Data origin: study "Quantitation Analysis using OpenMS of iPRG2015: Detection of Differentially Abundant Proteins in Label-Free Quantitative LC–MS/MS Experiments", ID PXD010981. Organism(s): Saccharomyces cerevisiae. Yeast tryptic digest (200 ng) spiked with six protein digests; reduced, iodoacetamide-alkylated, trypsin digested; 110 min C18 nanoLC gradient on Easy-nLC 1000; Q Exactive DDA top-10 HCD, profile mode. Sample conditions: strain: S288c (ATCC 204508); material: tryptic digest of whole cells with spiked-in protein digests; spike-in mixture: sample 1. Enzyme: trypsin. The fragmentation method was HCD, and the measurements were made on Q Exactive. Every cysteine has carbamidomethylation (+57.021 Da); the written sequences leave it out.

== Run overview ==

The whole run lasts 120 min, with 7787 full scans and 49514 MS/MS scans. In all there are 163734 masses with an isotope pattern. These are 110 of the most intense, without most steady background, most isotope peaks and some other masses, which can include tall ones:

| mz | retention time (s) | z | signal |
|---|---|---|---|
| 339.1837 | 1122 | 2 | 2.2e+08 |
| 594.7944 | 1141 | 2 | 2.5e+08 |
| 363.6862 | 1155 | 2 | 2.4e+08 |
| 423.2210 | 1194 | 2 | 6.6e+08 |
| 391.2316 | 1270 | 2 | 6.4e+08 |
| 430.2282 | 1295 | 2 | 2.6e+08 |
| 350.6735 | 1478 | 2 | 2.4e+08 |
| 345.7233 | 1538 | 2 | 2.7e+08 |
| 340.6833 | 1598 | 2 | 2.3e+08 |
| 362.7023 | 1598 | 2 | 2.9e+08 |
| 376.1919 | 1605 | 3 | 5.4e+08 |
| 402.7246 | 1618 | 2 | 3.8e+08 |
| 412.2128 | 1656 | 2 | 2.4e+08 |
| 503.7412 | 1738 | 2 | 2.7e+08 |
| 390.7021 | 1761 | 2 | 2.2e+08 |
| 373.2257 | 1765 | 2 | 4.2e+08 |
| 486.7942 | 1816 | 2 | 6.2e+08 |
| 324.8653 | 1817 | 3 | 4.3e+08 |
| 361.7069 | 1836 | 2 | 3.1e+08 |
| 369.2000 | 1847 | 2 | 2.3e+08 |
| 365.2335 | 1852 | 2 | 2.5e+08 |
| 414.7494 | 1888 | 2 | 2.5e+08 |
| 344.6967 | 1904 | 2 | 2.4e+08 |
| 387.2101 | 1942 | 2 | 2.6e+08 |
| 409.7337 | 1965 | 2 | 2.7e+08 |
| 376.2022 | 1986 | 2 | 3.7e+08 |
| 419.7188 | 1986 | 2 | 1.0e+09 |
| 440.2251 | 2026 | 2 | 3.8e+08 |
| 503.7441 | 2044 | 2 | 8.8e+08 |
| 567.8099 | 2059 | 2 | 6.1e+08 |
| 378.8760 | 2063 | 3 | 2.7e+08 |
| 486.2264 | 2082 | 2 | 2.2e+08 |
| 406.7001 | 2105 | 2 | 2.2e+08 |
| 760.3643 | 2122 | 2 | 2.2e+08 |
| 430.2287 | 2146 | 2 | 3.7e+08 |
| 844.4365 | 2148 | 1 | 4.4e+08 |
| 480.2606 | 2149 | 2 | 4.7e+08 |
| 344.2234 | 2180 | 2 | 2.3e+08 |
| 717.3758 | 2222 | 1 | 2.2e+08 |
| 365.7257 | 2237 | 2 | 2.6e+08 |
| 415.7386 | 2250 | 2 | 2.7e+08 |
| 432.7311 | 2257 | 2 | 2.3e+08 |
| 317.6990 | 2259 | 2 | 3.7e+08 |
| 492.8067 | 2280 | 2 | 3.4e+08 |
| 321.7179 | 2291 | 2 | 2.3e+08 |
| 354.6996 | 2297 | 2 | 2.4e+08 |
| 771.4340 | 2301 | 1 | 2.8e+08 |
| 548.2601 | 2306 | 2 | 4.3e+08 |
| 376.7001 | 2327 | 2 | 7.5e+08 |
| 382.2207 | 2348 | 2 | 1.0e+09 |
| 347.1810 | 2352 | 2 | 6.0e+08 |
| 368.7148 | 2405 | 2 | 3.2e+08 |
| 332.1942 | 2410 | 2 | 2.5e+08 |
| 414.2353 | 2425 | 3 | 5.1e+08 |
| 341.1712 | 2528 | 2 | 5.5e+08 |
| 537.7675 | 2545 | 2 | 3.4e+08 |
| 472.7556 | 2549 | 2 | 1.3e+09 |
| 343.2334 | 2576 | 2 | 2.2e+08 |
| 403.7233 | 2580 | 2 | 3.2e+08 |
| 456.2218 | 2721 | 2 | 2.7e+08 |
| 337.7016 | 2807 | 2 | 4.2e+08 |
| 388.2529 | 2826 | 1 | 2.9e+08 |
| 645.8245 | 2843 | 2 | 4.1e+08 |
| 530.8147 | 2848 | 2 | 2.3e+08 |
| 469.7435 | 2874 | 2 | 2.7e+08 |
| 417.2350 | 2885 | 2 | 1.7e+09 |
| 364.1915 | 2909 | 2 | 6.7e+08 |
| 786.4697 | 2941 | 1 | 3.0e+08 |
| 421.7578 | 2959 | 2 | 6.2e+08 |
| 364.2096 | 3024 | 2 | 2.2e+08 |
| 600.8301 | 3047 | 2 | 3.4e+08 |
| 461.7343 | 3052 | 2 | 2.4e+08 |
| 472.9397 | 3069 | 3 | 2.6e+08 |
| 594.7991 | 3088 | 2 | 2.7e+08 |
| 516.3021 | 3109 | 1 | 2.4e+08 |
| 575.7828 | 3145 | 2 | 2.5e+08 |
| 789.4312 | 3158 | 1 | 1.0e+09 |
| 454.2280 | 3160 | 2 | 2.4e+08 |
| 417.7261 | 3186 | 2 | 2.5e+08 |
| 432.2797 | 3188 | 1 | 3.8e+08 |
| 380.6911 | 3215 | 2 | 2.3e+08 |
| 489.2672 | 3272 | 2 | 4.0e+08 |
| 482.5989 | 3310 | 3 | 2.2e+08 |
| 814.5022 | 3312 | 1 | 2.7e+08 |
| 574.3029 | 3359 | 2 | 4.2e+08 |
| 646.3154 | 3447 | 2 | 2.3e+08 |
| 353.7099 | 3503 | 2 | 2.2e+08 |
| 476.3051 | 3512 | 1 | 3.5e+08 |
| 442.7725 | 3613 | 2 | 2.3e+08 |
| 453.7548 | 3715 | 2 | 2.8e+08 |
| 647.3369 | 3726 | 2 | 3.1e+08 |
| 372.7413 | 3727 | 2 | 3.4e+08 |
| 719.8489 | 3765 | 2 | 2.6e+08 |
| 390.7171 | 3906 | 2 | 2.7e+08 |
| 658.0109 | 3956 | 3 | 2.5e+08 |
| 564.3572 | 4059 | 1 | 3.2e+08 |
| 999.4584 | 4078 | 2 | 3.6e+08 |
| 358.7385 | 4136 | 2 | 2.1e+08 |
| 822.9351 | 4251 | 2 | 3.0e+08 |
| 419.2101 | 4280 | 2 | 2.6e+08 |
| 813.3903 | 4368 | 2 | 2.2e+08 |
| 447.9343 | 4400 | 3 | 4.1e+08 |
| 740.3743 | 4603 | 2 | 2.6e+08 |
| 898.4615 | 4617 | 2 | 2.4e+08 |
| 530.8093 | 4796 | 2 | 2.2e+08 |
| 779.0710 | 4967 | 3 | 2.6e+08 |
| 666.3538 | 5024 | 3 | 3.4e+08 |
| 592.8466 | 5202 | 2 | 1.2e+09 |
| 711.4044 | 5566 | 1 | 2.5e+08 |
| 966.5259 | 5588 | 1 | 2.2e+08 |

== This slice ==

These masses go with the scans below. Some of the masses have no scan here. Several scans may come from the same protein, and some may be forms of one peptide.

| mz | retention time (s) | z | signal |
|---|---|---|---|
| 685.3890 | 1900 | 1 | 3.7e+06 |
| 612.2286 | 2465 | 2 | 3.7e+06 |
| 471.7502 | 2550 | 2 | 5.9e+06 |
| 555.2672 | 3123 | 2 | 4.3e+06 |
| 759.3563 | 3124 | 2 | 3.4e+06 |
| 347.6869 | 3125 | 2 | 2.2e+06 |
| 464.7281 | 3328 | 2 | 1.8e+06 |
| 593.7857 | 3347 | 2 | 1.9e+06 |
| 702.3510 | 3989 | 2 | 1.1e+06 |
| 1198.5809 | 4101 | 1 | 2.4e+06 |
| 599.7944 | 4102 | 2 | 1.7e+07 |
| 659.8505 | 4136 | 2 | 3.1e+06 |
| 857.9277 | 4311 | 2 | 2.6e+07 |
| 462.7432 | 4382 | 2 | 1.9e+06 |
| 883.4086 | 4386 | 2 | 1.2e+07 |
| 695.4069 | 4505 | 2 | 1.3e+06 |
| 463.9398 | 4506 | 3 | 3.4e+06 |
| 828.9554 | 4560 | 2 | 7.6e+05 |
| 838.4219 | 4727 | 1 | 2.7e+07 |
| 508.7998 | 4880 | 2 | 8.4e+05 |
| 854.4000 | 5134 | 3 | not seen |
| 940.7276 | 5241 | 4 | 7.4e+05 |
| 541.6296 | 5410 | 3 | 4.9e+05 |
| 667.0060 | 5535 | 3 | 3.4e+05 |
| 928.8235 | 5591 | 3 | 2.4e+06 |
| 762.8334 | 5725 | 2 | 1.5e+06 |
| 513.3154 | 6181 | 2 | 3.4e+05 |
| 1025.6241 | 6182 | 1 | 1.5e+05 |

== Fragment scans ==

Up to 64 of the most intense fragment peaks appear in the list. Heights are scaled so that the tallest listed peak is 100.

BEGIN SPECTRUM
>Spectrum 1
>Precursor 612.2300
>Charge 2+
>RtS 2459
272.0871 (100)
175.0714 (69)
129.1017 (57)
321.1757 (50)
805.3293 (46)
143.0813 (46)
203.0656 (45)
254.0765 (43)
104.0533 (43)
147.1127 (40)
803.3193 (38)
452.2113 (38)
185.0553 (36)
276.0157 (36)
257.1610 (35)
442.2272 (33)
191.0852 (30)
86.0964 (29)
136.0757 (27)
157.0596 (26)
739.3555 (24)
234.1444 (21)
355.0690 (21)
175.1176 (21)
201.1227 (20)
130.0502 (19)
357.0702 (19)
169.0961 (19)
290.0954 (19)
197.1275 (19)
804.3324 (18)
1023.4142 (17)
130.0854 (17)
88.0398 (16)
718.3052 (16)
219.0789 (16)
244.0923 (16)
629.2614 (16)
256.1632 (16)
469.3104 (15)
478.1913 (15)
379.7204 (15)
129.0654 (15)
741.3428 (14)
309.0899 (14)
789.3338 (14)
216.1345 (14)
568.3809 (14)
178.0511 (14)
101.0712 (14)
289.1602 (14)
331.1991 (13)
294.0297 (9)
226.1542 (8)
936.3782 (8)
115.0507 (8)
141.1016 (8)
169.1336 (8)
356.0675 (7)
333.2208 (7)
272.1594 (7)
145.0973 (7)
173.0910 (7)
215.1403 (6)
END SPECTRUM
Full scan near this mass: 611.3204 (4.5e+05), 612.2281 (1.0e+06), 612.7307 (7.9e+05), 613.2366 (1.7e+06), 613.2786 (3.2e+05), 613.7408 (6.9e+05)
Fragment assignments: -
Putative IDs: no confident match

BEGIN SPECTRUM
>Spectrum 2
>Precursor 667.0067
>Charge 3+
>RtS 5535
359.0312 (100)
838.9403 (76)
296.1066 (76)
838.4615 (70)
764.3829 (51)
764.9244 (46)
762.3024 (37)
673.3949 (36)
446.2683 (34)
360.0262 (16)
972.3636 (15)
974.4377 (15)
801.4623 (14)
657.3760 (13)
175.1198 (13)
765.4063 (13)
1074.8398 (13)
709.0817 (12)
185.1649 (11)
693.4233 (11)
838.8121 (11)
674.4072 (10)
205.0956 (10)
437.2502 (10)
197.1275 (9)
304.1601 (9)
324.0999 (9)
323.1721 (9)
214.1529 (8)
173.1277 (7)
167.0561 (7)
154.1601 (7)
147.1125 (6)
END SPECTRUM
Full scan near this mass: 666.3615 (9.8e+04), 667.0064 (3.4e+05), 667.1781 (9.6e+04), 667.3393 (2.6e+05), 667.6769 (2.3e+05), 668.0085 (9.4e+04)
Fragment assignments: 175.1198 y1, 446.2683 y4, 673.3949 y6, 801.4623 y7, 764.9244 y13++, 838.4615 y14++, 324.0999 b2, 296.1066 a2
Putative IDs:
1. CYFTDREILQNIISAR: fairly confident, 90%

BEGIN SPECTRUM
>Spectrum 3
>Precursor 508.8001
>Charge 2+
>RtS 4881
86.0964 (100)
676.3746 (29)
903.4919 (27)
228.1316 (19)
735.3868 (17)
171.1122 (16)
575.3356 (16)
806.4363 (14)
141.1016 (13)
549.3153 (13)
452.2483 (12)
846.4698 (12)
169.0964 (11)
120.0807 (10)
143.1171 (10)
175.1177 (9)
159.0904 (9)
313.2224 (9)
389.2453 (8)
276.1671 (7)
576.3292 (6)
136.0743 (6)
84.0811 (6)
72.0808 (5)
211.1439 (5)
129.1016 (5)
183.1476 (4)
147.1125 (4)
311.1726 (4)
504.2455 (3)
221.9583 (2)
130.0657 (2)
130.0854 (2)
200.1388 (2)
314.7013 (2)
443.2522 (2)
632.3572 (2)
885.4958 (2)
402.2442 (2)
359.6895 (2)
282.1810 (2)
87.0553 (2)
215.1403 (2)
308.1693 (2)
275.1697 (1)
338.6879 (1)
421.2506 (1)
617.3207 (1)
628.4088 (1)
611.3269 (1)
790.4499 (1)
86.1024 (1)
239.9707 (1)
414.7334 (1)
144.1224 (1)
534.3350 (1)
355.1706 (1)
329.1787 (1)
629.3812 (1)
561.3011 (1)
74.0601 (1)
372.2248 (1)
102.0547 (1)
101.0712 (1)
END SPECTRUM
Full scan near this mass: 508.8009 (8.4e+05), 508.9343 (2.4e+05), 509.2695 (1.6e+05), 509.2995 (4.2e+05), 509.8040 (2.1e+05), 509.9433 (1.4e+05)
Fragment assignments: 175.1177 y1, 276.1671 y2, 389.2453 y3, 575.3356 y4, 676.3746 y5, 338.6879 y5++, 846.4698 y7, 903.4919 y8, 452.2483 y8++, 171.1122 b2, 228.1316 b3, 372.2248 y3-NH3, 414.7334 y7-H2O++, 885.4958 y8-H2O, 443.2522 y8-H2O++, 143.1171 a2, 200.1388 a3, 329.1787 internal GGLT, 74.0601 Imm-T, 86.0964 Imm-L/I, 159.0904 Imm-W, 144.1224 a2 13C
Putative IDs:
1. LGGLTWLTR: fairly confident, 90%

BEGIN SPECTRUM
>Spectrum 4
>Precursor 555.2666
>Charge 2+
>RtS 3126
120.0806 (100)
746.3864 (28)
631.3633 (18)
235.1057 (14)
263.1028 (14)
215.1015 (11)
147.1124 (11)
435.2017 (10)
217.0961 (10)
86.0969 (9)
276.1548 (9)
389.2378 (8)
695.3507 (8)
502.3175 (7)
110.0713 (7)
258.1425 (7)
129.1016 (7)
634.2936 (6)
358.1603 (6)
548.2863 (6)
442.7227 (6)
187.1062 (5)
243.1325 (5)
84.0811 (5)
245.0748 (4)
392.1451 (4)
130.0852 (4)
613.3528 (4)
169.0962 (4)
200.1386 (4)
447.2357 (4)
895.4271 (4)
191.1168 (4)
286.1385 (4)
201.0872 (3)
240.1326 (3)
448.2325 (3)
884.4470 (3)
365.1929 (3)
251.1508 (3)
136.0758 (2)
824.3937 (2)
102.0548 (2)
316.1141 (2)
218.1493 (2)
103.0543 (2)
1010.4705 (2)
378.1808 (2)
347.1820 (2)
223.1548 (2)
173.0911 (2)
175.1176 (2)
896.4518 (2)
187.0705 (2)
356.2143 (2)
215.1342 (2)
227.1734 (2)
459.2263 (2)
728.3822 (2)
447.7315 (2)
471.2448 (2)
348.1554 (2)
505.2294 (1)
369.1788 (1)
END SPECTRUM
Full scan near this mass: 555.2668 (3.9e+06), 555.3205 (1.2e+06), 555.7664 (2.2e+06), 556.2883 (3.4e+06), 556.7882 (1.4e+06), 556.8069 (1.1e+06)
Fragment assignments: 147.1124 y1, 218.1493 y2, 378.1808 y3, 435.2017 y4, 548.2863 y5, 695.3507 y6, 824.3937 y7, 895.4271 y8, 1010.4705 y9, 215.1015 b2, 286.1385 b3, 129.1016 y1-H2O, 130.0852 y1-NH3, 200.1386 y2-H2O, 187.1062 a2, 258.1425 a3, 173.0911 internal AE-CO, 187.0705 internal DA, 201.0872 internal AE, 316.1141 internal DAE, 348.1554 internal AEF, 84.0811 Imm-K-NH3, 86.0969 Imm-L/I, 102.0548 Imm-E, 120.0806 Imm-F
Putative IDs:
1. VDAEFIGCAK: confident, 99%

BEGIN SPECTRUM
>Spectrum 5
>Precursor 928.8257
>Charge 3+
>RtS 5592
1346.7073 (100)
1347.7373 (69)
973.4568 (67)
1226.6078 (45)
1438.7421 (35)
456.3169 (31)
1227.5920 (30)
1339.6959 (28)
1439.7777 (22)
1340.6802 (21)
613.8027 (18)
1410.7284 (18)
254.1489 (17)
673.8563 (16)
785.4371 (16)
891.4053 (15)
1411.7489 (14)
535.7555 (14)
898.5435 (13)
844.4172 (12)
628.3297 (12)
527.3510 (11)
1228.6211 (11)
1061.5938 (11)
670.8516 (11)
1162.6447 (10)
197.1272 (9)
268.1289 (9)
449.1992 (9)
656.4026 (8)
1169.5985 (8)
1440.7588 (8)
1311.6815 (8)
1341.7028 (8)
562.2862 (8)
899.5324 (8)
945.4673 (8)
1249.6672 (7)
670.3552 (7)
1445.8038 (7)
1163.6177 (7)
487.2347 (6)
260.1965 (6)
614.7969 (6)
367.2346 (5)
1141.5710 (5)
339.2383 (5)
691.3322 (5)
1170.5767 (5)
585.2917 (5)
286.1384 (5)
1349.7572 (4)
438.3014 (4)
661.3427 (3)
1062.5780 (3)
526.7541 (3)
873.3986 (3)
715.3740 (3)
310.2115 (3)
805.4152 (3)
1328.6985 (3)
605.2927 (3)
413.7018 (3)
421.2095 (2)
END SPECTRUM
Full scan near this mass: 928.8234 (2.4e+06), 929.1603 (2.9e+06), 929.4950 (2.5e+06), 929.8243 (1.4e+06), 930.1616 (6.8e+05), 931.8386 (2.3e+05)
Fragment assignments: 260.1965 y2, 456.3169 y4, 527.3510 y5, 656.4026 y6, 785.4371 y7, 1061.5938 y9, 1162.6447 y10, 1249.6672 y11, 1346.7073 y12, 673.8563 y12++, 1445.8038 y13, 628.3297 b6, 715.3740 b7, 844.4172 b8, 973.4568 b9, 487.2347 b9++, 535.7555 b10++, 1169.5985 b11, 585.2917 b11++, 1226.6078 b12, 613.8027 b12++, 1339.6959 b13, 670.3552 b13++, 1438.7421 b14, 1328.6985 y12-H2O, 413.7018 b8-H2O++, 526.7541 b10-H2O++, 605.2927 b12-NH3++, 661.3427 b13-H2O++, 945.4673 a9, 1311.6815 a13, 197.1272 internal PV, 254.1489 internal PVG, 268.1289 internal PST-H2O, 286.1384 internal PST, 310.2115 internal LVP, 367.2346 internal PVGL, 449.1992 internal PSTY, 562.2862 internal PSTYI, 691.3322 internal PSTYIE, 670.8516 b13++ 13C
Putative IDs:
1. RVIGSDSEEPVGLVPSTYIEEAPVLK: confident, 99%

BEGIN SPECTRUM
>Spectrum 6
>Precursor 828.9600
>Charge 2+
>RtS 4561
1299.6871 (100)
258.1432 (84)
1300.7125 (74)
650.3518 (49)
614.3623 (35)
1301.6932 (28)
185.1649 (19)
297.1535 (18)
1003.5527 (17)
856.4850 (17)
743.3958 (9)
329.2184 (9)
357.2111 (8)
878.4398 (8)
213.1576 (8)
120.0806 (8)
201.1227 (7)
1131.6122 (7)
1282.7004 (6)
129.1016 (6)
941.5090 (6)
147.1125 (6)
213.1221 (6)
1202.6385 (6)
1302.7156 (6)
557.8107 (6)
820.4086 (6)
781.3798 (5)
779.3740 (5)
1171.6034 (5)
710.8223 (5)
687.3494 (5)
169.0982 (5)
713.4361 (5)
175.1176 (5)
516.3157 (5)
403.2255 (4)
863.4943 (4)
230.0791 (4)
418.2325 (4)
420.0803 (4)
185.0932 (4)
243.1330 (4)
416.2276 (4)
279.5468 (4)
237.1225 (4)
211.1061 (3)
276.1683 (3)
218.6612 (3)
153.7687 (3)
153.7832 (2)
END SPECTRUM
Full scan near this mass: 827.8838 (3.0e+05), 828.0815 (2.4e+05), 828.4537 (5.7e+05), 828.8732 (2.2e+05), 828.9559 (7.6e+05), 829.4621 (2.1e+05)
Fragment assignments: 147.1125 y1, 418.2325 y3, 614.3623 y5, 743.3958 y6, 856.4850 y7, 1003.5527 y8, 1131.6122 y9, 1202.6385 y10, 1299.6871 y11, 650.3518 y11++, 258.1432 b3, 357.2111 b4, 129.1016 y1-H2O, 329.2184 a4, 185.1649 internal LV-CO, 213.1576 internal LV, 243.1330 internal IE, 297.1535 internal PAQ, 120.0806 Imm-F
Putative IDs:
1. SGLVPAQFIEPVRDK at M+1: confident, 99%

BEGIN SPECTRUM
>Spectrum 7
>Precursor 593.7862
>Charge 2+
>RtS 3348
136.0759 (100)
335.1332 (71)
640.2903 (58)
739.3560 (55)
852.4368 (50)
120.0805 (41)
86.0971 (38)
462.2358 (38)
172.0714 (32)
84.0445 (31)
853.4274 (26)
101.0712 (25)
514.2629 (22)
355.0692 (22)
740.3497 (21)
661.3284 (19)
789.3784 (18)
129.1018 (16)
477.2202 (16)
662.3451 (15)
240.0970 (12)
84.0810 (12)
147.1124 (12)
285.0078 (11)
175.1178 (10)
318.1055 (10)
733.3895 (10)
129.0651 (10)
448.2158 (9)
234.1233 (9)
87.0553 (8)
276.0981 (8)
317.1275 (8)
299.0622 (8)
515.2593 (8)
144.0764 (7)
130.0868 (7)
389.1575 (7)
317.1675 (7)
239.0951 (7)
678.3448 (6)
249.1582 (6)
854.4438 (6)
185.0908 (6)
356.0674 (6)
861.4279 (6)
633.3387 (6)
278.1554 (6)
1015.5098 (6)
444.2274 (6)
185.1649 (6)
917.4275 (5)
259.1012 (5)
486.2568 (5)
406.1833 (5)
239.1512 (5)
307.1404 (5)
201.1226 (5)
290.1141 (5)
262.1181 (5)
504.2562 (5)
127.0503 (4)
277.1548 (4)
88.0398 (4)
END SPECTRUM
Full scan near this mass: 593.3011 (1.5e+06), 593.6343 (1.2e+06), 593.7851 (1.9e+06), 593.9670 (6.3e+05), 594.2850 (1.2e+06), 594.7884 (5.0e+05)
Fragment assignments: 175.1178 y1, 406.1833 y3, 477.2202 y4, 640.2903 y5, 739.3560 y6, 852.4368 y7, 1015.5098 y8, 172.0714 b2, 335.1332 b3, 448.2158 b4, 389.1575 y3-NH3, 317.1275 b3-H2O, 318.1055 b3-NH3, 87.0553 a1, 144.0764 a2, 307.1404 a3, 249.1582 internal YL-CO, 277.1548 internal YL, 86.0971 Imm-L/I, 136.0759 Imm-Y
Putative IDs:
1. NGYLVYACAR: confident, 99%

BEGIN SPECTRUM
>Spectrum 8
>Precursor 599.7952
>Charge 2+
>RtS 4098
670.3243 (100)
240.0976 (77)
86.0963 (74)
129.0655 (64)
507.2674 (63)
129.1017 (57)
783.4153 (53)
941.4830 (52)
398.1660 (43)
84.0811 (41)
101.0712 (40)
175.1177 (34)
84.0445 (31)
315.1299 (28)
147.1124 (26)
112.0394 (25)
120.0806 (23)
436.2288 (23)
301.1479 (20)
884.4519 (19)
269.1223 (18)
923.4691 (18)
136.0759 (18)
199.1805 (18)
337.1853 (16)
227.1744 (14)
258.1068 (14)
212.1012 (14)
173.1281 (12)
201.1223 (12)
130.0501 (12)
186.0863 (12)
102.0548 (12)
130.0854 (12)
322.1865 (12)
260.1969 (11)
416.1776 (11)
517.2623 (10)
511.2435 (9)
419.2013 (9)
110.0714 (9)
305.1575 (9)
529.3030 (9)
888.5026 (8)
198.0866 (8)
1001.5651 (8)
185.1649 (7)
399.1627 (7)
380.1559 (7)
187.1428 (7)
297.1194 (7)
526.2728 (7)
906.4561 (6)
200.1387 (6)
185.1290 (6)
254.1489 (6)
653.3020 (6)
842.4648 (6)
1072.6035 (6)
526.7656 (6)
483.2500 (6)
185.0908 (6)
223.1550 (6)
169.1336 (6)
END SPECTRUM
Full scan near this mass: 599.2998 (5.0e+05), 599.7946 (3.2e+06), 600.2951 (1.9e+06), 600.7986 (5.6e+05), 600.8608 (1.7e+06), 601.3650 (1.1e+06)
Fragment assignments: 175.1177 y1, 322.1865 y2, 436.2288 y3, 507.2674 y4, 670.3243 y5, 783.4153 y6, 884.4519 y7, 941.4830 y8, 130.0501 b1, 258.1068 b2, 315.1299 b3, 416.1776 b4, 305.1575 y2-NH3, 419.2013 y3-NH3, 653.3020 y5-NH3, 923.4691 y8-H2O, 526.2728 y9-H2O++, 526.7656 y9-NH3++, 240.0976 b2-H2O, 297.1194 b3-H2O, 398.1660 b4-H2O, 511.2435 b5-H2O, 102.0548 a1, 186.0863 internal QG, 84.0445 Imm-Q-NH3, 86.0963 Imm-L/I, 101.0712 Imm-Q, 120.0806 Imm-F, 136.0759 Imm-Y
Putative IDs:
1. (+42.01)-SQGTLYANFR: confident, 99%

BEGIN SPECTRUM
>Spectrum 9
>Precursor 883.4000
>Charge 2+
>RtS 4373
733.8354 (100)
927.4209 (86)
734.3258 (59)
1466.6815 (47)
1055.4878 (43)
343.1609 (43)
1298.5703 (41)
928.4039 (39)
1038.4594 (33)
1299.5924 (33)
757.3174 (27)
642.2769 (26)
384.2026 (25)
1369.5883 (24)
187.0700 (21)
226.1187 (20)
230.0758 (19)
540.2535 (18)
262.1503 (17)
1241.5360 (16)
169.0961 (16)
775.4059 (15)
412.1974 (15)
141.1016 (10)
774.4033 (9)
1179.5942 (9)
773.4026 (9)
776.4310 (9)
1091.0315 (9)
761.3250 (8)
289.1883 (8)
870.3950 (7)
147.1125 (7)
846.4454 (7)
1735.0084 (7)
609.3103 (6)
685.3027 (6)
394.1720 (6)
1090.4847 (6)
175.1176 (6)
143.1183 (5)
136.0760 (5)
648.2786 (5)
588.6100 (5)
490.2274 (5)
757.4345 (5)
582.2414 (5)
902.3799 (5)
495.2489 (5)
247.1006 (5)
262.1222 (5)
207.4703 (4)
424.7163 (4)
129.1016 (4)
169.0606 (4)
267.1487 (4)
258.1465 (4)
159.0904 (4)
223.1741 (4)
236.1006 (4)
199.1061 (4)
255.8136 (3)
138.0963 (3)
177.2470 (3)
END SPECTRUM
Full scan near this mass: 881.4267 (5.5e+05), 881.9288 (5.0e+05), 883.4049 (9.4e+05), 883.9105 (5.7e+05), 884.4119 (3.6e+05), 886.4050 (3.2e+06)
Fragment assignments: -
Putative IDs: unidentified

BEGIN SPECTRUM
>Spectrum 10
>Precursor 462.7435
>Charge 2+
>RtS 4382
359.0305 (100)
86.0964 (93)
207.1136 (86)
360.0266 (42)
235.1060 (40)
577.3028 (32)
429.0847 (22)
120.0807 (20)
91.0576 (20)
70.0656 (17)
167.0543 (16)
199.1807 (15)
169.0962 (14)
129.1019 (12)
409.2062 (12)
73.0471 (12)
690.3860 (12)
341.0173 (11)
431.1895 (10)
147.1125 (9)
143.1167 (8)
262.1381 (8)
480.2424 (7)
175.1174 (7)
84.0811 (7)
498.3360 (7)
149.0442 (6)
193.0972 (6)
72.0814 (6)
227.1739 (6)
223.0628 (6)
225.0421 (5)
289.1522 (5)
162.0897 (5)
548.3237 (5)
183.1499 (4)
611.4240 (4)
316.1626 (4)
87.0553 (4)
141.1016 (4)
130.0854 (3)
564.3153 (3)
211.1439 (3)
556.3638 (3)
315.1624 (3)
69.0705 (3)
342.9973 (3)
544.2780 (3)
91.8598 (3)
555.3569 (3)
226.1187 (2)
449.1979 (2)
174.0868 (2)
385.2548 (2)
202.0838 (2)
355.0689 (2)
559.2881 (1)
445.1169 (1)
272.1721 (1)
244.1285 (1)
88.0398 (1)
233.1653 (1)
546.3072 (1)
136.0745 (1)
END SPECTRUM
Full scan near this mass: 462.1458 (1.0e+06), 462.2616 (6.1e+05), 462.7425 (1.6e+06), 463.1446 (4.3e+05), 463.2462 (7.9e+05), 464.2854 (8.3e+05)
Fragment assignments: 147.1125 y1, 262.1381 y2, 409.2062 y3, 480.2424 y4, 577.3028 y5, 289.1522 y5++, 690.3860 y6, 235.1060 b2, 129.1019 y1-H2O, 130.0854 y1-NH3, 244.1285 y2-H2O, 559.2881 y5-H2O, 207.1136 a2, 141.1016 internal PA-CO, 169.0962 internal PA, 183.1499 internal LP-CO, 211.1439 internal LP, 316.1626 internal PAF, 431.1895 internal PAFD, 70.0656 Imm-P, 84.0811 Imm-K-NH3, 86.0964 Imm-L/I, 88.0398 Imm-D, 120.0807 Imm-F
Putative IDs:
1. SFLPAFDK: confident, 99%

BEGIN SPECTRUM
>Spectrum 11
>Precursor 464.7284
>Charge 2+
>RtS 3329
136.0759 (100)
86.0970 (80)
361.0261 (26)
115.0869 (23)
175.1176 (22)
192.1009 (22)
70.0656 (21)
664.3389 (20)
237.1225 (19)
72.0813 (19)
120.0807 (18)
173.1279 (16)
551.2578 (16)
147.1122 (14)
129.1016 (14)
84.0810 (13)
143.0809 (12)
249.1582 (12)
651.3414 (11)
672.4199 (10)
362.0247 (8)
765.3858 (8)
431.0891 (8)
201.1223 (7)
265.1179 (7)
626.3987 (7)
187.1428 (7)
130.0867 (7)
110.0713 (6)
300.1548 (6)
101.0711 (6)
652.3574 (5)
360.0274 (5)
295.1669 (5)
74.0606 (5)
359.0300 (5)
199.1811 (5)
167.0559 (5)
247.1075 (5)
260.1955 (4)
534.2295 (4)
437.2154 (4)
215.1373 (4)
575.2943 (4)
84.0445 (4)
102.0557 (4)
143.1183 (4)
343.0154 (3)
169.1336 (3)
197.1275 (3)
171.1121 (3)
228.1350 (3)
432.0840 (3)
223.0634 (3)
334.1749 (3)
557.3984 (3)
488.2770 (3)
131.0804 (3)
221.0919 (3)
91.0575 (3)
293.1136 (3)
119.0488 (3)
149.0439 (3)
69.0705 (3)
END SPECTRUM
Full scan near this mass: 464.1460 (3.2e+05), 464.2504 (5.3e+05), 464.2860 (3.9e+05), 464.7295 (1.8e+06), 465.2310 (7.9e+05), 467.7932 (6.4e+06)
Fragment assignments: 175.1176 y1, 437.2154 y3, 551.2578 y4, 664.3389 y5, 765.3858 y6, 265.1179 b2, 534.2295 y4-NH3, 247.1075 b2-H2O, 237.1225 a2, 187.1428 internal TI-CO, 197.1275 internal TI-H2O, 215.1373 internal TI, 228.1350 internal IN, 74.0606 Imm-T, 86.0970 Imm-L/I, 120.0807 Imm-F, 136.0759 Imm-Y
Putative IDs:
1. YTINFDR: confident, 98%

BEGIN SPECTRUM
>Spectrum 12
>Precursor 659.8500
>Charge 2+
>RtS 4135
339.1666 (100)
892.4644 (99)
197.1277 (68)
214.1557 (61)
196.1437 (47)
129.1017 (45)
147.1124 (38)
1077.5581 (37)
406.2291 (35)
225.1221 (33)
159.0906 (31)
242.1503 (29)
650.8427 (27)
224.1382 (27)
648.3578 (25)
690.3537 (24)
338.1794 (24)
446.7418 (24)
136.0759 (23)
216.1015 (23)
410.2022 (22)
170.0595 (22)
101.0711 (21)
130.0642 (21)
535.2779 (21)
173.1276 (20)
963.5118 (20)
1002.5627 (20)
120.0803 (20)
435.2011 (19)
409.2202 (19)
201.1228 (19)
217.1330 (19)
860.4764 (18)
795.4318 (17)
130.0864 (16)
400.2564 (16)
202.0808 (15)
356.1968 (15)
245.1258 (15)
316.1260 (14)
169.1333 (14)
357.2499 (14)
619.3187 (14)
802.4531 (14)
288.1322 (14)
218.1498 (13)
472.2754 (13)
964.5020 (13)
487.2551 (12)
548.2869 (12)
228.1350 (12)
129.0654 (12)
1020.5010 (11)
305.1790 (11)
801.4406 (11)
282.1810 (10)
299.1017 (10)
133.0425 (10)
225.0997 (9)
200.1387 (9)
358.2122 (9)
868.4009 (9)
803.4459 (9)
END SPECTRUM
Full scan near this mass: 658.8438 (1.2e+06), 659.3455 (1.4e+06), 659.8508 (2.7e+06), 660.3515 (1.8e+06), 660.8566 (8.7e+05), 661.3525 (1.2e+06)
Fragment assignments: 147.1124 y1, 218.1498 y2, 305.1790 y3, 406.2291 y4, 535.2779 y5, 648.3578 y6, 795.4318 y7, 892.4644 y8, 446.7418 y8++, 963.5118 y9, 1077.5581 y10, 242.1503 b2, 356.1968 b3, 129.1017 y1-H2O, 130.0864 y1-NH3, 200.1387 y2-H2O, 201.1228 y2-NH3, 224.1382 b2-H2O, 225.1221 b2-NH3, 338.1794 b3-H2O, 339.1666 b3-NH3, 409.2202 b4-H2O, 410.2022 b4-NH3, 101.0711 a1, 214.1557 a2, 650.8427 parent-H2O++, 228.1350 internal LN, 358.2122 internal PFL, 487.2551 internal PFLE, 120.0803 Imm-F
Putative IDs:
1. QLNAPFLETSAK: confident, 99%

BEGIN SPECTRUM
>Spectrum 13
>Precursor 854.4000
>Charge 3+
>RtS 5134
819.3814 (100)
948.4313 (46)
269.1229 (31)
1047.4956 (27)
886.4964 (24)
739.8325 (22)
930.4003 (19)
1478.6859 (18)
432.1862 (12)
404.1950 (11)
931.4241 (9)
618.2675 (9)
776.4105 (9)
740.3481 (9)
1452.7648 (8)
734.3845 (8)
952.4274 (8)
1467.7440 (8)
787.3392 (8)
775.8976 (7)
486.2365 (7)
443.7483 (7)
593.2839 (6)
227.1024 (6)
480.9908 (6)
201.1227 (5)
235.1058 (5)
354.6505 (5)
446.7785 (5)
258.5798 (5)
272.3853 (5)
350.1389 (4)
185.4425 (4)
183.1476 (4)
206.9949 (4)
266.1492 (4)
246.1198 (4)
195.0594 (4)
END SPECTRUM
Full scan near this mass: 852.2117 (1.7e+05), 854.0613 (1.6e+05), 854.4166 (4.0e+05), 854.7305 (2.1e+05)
Fragment assignments: 593.2839 y6, 819.3814 y8, 948.4313 y9, 1047.4956 y10, 1478.6859 y14, 739.8325 y14++, 618.2675 b6, 930.4003 y9-H2O, 201.1227 internal TV, 227.1024 internal EP, 269.1229 internal PGN, 432.1862 internal PGNY
Putative IDs:
1. STVSNEFGFIPGNYVEPENGSTSK at M+1: fairly confident, 90%

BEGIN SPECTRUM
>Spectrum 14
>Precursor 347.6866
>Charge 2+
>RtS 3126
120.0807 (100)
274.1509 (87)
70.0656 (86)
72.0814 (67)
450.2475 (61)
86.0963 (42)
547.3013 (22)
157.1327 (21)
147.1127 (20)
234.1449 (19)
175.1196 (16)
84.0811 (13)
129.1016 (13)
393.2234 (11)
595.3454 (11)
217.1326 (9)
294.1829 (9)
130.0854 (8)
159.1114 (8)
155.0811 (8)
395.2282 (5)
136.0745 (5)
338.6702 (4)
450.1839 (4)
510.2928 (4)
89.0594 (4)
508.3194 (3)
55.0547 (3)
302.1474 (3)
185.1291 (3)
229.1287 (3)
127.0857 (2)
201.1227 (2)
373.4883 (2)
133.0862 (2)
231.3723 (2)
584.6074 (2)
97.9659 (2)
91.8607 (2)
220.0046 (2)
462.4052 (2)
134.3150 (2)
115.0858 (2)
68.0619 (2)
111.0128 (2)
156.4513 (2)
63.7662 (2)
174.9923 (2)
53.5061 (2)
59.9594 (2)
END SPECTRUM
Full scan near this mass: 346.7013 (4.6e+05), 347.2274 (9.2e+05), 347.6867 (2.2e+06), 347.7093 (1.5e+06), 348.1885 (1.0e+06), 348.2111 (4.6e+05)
Fragment assignments: -
Putative IDs: none found

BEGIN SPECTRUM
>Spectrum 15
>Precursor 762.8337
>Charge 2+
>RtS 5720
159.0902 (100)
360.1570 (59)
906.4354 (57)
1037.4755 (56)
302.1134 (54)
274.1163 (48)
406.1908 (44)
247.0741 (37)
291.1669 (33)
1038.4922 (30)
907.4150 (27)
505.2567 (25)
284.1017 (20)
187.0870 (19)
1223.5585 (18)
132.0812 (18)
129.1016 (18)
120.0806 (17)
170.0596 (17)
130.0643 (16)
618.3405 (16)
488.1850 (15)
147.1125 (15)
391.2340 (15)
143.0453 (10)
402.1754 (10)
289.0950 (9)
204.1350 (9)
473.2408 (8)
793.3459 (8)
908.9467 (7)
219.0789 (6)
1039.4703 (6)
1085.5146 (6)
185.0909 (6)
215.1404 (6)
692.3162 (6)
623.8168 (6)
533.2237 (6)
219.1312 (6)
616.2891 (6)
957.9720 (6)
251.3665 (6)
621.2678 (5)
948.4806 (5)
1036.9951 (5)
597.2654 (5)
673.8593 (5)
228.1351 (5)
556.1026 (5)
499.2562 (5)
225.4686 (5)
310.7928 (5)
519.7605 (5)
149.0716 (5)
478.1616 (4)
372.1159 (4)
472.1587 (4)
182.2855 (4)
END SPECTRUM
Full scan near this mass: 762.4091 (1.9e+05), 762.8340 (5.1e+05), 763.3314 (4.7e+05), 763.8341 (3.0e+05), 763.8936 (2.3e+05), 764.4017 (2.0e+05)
Fragment assignments: 147.1125 y1, 204.1350 y2, 291.1669 y3, 406.1908 y4, 505.2567 y5, 618.3405 y6, 906.4354 y8, 1037.4755 y9, 1223.5585 y10, 302.1134 b2, 488.1850 b3, 129.1016 y1-H2O, 284.1017 b2-H2O, 274.1163 a2, 289.0950 internal CQ, 533.2237 internal MCQL, 159.0902 Imm-W
Putative IDs:
1. DWWMCQLVDSGK: confident, 99%

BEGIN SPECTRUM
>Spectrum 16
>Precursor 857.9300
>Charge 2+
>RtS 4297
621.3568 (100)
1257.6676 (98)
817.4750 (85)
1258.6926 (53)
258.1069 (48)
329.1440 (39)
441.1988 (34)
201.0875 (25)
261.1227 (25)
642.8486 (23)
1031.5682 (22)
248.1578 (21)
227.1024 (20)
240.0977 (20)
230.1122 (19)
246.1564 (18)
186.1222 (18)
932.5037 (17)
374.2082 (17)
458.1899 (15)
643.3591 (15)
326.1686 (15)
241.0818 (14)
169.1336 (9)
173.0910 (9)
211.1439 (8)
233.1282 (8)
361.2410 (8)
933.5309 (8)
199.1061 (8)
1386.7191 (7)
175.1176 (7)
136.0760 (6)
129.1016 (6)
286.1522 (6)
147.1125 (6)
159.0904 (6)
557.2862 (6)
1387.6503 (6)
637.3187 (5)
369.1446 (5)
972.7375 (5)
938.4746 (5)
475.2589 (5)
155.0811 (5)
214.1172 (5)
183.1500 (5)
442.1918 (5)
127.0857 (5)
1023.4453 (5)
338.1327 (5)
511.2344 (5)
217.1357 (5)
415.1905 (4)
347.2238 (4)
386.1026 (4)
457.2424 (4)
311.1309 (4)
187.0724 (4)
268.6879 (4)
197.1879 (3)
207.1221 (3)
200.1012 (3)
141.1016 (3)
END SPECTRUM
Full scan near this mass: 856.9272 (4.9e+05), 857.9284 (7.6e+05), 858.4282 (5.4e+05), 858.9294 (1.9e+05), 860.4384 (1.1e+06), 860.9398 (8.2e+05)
Fragment assignments: 147.1125 y1, 248.1578 y2, 361.2410 y3, 621.3568 y5, 817.4750 y7, 932.5037 y8, 1031.5682 y9, 1257.6676 y11, 1386.7191 y12, 201.0875 b2, 329.1440 b3, 458.1899 b4, 129.1016 y1-H2O, 311.1309 b3-H2O, 173.0910 a2, 199.1061 internal EP-CO, 227.1024 internal EP, 230.1122 internal EQ-CO, 233.1282 internal PY-CO, 240.0977 internal EQ-H2O, 258.1069 internal EQ, 261.1227 internal PY, 326.1686 internal PEV, 374.2082 internal PYI, 441.1988 internal PEVD, 457.2424 internal PVPY, 637.3187 internal PEVDPV, 136.0760 Imm-Y
Putative IDs:
1. AEQEPEVDPVPYITK: confident, 99%

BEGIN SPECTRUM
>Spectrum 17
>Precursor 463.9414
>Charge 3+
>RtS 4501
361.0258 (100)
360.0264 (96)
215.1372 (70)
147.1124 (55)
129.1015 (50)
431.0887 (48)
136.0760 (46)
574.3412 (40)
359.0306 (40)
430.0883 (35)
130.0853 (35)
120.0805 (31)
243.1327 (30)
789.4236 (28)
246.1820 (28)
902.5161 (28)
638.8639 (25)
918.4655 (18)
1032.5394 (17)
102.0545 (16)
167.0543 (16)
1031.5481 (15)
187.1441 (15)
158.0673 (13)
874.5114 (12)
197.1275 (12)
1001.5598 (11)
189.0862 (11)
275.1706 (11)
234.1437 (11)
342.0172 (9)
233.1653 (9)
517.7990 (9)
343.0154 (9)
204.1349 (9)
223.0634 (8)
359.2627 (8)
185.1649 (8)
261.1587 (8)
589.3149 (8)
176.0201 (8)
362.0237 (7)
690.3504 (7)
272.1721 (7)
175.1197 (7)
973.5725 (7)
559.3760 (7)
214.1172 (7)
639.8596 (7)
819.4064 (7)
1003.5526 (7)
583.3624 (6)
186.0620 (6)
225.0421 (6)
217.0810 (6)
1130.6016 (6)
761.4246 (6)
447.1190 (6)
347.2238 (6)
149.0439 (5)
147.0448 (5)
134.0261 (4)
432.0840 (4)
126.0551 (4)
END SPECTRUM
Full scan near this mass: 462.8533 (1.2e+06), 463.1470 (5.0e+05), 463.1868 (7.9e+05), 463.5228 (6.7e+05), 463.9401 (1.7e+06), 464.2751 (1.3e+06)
Fragment assignments: 147.1124 y1, 246.1820 y2, 359.2627 y3, 559.3760 y5, 517.7990 y9++, 574.3412 y10++, 638.8639 y11++, 243.1327 b2, 1031.5481 b9, 129.1015 y1-H2O, 130.0853 y1-NH3, 215.1372 a2, 1003.5526 a9, 102.0545 Imm-E, 120.0805 Imm-F
Putative IDs:
1. LELFRGDTVLVK: fairly confident, 95%

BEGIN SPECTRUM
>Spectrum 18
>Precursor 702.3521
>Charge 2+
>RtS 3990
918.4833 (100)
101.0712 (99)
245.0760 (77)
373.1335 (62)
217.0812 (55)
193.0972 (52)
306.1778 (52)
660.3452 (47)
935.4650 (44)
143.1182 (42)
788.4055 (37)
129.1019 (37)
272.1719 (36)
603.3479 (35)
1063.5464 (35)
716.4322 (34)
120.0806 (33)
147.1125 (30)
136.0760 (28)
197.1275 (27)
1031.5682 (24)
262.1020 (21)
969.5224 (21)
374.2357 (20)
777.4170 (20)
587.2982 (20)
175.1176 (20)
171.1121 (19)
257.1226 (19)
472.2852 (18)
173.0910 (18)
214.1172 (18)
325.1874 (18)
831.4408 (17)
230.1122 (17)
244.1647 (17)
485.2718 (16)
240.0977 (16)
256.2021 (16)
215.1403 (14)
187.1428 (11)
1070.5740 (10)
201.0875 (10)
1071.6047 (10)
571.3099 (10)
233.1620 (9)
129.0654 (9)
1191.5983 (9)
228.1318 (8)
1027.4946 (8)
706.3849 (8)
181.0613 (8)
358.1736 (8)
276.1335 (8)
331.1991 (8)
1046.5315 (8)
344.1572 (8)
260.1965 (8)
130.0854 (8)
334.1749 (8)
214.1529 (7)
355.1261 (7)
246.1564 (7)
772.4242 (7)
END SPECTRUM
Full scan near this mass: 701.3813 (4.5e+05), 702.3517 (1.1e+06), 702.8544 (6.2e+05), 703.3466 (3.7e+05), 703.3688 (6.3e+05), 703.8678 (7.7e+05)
Fragment assignments: 147.1125 y1, 260.1965 y2, 374.2357 y3, 603.3479 y5, 716.4322 y6, 831.4408 y7, 918.4833 y8, 1031.5682 y9, 245.0760 b2, 373.1335 b3, 129.1019 y1-H2O, 130.0854 y1-NH3, 485.2718 y4-NH3, 571.3099 y10-H2O++, 355.1261 b3-H2O, 217.0812 a2, 344.1572 internal TQN, 101.0712 Imm-Q
Putative IDs:
1. DEQISDLTQNLK: confident, 99%

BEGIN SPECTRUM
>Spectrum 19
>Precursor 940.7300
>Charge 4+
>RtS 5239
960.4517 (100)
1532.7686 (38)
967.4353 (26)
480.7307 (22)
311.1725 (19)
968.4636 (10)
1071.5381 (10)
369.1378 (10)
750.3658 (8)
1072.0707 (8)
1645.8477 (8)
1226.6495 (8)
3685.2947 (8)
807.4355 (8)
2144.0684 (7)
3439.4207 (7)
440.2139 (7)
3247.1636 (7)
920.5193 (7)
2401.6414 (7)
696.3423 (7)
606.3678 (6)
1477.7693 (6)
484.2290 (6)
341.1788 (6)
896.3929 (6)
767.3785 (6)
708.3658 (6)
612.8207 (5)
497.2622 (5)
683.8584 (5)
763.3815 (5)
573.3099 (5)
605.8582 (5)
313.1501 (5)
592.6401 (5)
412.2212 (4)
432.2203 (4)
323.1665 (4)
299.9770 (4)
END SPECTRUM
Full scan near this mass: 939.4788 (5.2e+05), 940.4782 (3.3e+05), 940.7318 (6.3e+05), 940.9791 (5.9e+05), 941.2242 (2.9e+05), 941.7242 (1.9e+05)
Fragment assignments: 960.4517 y8, 480.7307 y8++, 1532.7686 y13, 1645.8477 y14, 1071.5381 y20++, 1226.6495 y24++, 696.3423 b7, 767.3785 b8, 896.3929 b9, 967.4353 b10, 369.1378 b3-NH3, 311.1725 internal APAA, 313.1501 internal PTN, 341.1788 internal PAAT, 440.2139 internal PAAAE
Putative IDs:
1. QEQAPAAAEAPAATPAAAPASAAVLPTNFLPPPQHNDR at M+1: tentative, 60%

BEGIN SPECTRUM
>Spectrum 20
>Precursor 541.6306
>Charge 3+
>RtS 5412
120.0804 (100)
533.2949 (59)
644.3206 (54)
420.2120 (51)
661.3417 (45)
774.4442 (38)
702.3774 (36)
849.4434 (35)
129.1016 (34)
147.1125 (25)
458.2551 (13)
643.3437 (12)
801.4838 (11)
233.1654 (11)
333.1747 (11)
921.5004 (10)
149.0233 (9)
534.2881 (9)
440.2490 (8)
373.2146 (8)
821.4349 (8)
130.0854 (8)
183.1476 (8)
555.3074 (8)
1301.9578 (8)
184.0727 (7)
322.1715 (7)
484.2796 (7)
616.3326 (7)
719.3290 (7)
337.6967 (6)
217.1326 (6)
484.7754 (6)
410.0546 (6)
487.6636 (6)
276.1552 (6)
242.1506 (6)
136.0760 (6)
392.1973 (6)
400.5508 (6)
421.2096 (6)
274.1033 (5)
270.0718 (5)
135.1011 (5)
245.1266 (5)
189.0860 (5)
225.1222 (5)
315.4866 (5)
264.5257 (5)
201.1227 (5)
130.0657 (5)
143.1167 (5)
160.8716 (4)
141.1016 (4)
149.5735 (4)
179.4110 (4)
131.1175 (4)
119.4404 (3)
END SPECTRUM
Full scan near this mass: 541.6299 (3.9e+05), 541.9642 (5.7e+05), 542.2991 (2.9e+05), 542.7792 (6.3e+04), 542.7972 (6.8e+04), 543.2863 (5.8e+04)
Fragment assignments: 147.1125 y1, 276.1552 y2, 333.1747 y3, 420.2120 y4, 533.2949 y5, 661.3417 y6, 774.4442 y7, 921.5004 y8, 458.2551 b4, 555.3074 b5, 702.3774 b6, 849.4434 b7, 129.1016 y1-H2O, 130.0854 y1-NH3, 130.0657 y2-NH3++, 643.3437 y6-H2O, 644.3206 y6-NH3, 322.1715 y6-H2O++, 440.2490 b4-H2O, 189.0860 a2, 201.1227 internal LS, 217.1326 internal PF-CO, 242.1506 internal LQ, 245.1266 internal PF, 274.1033 internal SGE, 392.1973 internal PFF, 120.0804 Imm-F
Putative IDs:
1. SEKLPFFLQLSGEK: confident, 99%

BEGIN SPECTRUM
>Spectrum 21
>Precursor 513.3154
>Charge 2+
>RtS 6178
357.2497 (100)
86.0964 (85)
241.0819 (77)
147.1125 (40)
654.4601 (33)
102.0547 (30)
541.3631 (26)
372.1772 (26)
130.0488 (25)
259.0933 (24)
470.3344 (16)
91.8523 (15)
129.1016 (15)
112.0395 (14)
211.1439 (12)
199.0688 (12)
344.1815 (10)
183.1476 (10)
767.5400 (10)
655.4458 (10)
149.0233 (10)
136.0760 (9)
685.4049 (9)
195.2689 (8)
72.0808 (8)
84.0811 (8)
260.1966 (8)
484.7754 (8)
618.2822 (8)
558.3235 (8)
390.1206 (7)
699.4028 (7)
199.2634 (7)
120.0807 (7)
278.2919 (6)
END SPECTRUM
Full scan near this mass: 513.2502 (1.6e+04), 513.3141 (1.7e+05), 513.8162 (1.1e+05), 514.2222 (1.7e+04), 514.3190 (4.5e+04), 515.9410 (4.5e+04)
Fragment assignments: 147.1125 y1, 260.1966 y2, 357.2497 y3, 470.3344 y4, 541.3631 y5, 654.4601 y6, 767.5400 y7, 130.0488 b1, 259.0933 b2, 372.1772 b3, 129.1016 y1-H2O, 241.0819 b2-H2O, 102.0547 a1, 344.1815 a3, 183.1476 internal IP-CO, 211.1439 internal IP, 84.0811 Imm-K-NH3, 86.0964 Imm-L/I
Putative IDs:
1. (+42.01)-SELLAIPLK: confident, 99%

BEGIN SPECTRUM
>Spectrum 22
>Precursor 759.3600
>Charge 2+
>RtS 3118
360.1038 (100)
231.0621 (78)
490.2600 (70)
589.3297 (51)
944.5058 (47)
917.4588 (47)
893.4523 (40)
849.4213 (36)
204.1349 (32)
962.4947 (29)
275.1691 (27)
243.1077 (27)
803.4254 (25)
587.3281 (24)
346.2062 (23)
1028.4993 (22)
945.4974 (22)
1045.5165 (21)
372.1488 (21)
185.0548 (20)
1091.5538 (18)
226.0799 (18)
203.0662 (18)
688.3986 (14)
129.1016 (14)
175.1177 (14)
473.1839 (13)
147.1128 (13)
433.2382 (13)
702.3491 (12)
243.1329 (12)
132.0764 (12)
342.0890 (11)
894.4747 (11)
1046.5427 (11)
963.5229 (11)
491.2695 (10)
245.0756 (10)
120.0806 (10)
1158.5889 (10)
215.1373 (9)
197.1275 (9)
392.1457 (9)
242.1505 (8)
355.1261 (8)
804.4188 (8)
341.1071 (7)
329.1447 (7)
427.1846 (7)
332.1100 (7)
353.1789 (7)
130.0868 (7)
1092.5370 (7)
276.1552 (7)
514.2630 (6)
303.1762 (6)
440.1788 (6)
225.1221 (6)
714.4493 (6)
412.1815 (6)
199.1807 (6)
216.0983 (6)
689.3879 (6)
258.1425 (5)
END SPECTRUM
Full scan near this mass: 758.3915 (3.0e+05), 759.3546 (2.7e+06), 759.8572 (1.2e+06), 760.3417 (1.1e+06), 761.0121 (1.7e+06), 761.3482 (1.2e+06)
Fragment assignments: 147.1128 y1, 204.1349 y2, 275.1691 y3, 346.2062 y4, 433.2382 y5, 490.2600 y6, 589.3297 y7, 688.3986 y8, 803.4254 y9, 917.4588 y10, 1045.5165 y11, 1158.5889 y12, 231.0621 b2, 360.1038 b3, 473.1839 b4, 129.1016 y1-H2O, 130.0868 y1-NH3, 258.1425 y3-NH3, 1028.4993 y11-NH3, 514.2630 y11-H2O++, 342.0890 b3-H2O, 203.0662 a2, 332.1100 a3, 215.1373 internal EL-CO, 216.0983 internal GSA, 225.1221 internal EL-H2O, 242.1505 internal LQ, 243.1077 internal QN, 243.1329 internal EL, 245.0756 internal DE, 329.1447 internal NDV
Putative IDs:
1. DDELQNDVVGSAAGK: fairly confident, 90%

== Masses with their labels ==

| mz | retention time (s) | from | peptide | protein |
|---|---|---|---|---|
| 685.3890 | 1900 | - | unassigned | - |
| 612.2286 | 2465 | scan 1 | unassigned | - |
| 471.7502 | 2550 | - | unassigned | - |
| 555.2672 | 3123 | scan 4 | VDAEFIGCAK | SLA1 |
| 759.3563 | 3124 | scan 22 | DDELQNDVVGSAAGK | SLA1 |
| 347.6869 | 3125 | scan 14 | unassigned | - |
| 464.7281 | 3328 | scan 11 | YTINFDR | SLA1 |
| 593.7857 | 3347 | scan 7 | NGYLVYACAR | AYR1 |
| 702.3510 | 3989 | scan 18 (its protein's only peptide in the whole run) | DEQISDLTQNLK | SPC110 (rests on one peptide) |
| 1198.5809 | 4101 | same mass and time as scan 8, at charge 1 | (+42.01)-SQGTLYANFR | CAM1 |
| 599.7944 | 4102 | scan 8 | (+42.01)-SQGTLYANFR | CAM1 |
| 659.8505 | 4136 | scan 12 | QLNAPFLETSAK | RAS1 |
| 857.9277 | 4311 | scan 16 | AEQEPEVDPVPYITK | CDC48 |
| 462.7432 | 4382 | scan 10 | SFLPAFDK | REI1 |
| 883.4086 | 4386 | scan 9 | unassigned | - |
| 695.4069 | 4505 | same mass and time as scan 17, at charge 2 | LELFRGDTVLVK | CDC48 |
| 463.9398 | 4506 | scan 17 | LELFRGDTVLVK | CDC48 |
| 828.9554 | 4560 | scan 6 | SGLVPAQFIEPVRDK at M+1 | SLA1 |
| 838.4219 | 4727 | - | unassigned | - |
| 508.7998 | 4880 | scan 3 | LGGLTWLTR | DOP1 |
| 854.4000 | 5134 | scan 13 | STVSNEFGFIPGNYVEPENGSTSK at M+1 | SLA1 |
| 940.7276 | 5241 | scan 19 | QEQAPAAAEAPAATPAAAPASAAVLPTNFLPPPQHNDR at M+1 (uncertain) | SLA1, if the peptide is right |
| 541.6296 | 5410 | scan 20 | SEKLPFFLQLSGEK | UTP21 |
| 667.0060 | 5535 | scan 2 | CYFTDREILQNIISAR | MRPL1 |
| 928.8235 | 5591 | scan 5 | RVIGSDSEEPVGLVPSTYIEEAPVLK | SLA1 |
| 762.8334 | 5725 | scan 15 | DWWMCQLVDSGK | SLA1 |
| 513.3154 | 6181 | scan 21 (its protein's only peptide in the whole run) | (+42.01)-SELLAIPLK | RIM20 (rests on one peptide) |
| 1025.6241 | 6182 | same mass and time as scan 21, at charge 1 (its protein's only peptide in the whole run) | (+42.01)-SELLAIPLK | RIM20 (rests on one peptide) |

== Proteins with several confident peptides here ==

- Scans 4, 5, 6, 11, 13, 15 and 22: 7 peptides of Actin cytoskeleton-regulatory complex protein SLA1 (SLA1, P32790). These scans cover residues 47-72, 113-136, 390-416, 457-471, 509-518 and 674-680 of its 1244 residues. Scan 19 may belong here too.
- Scans 16 and 17: 2 peptides of Cell division control protein 48 (CDC48, P25694). These scans cover residues 59-70 and 741-755 of its 835 residues.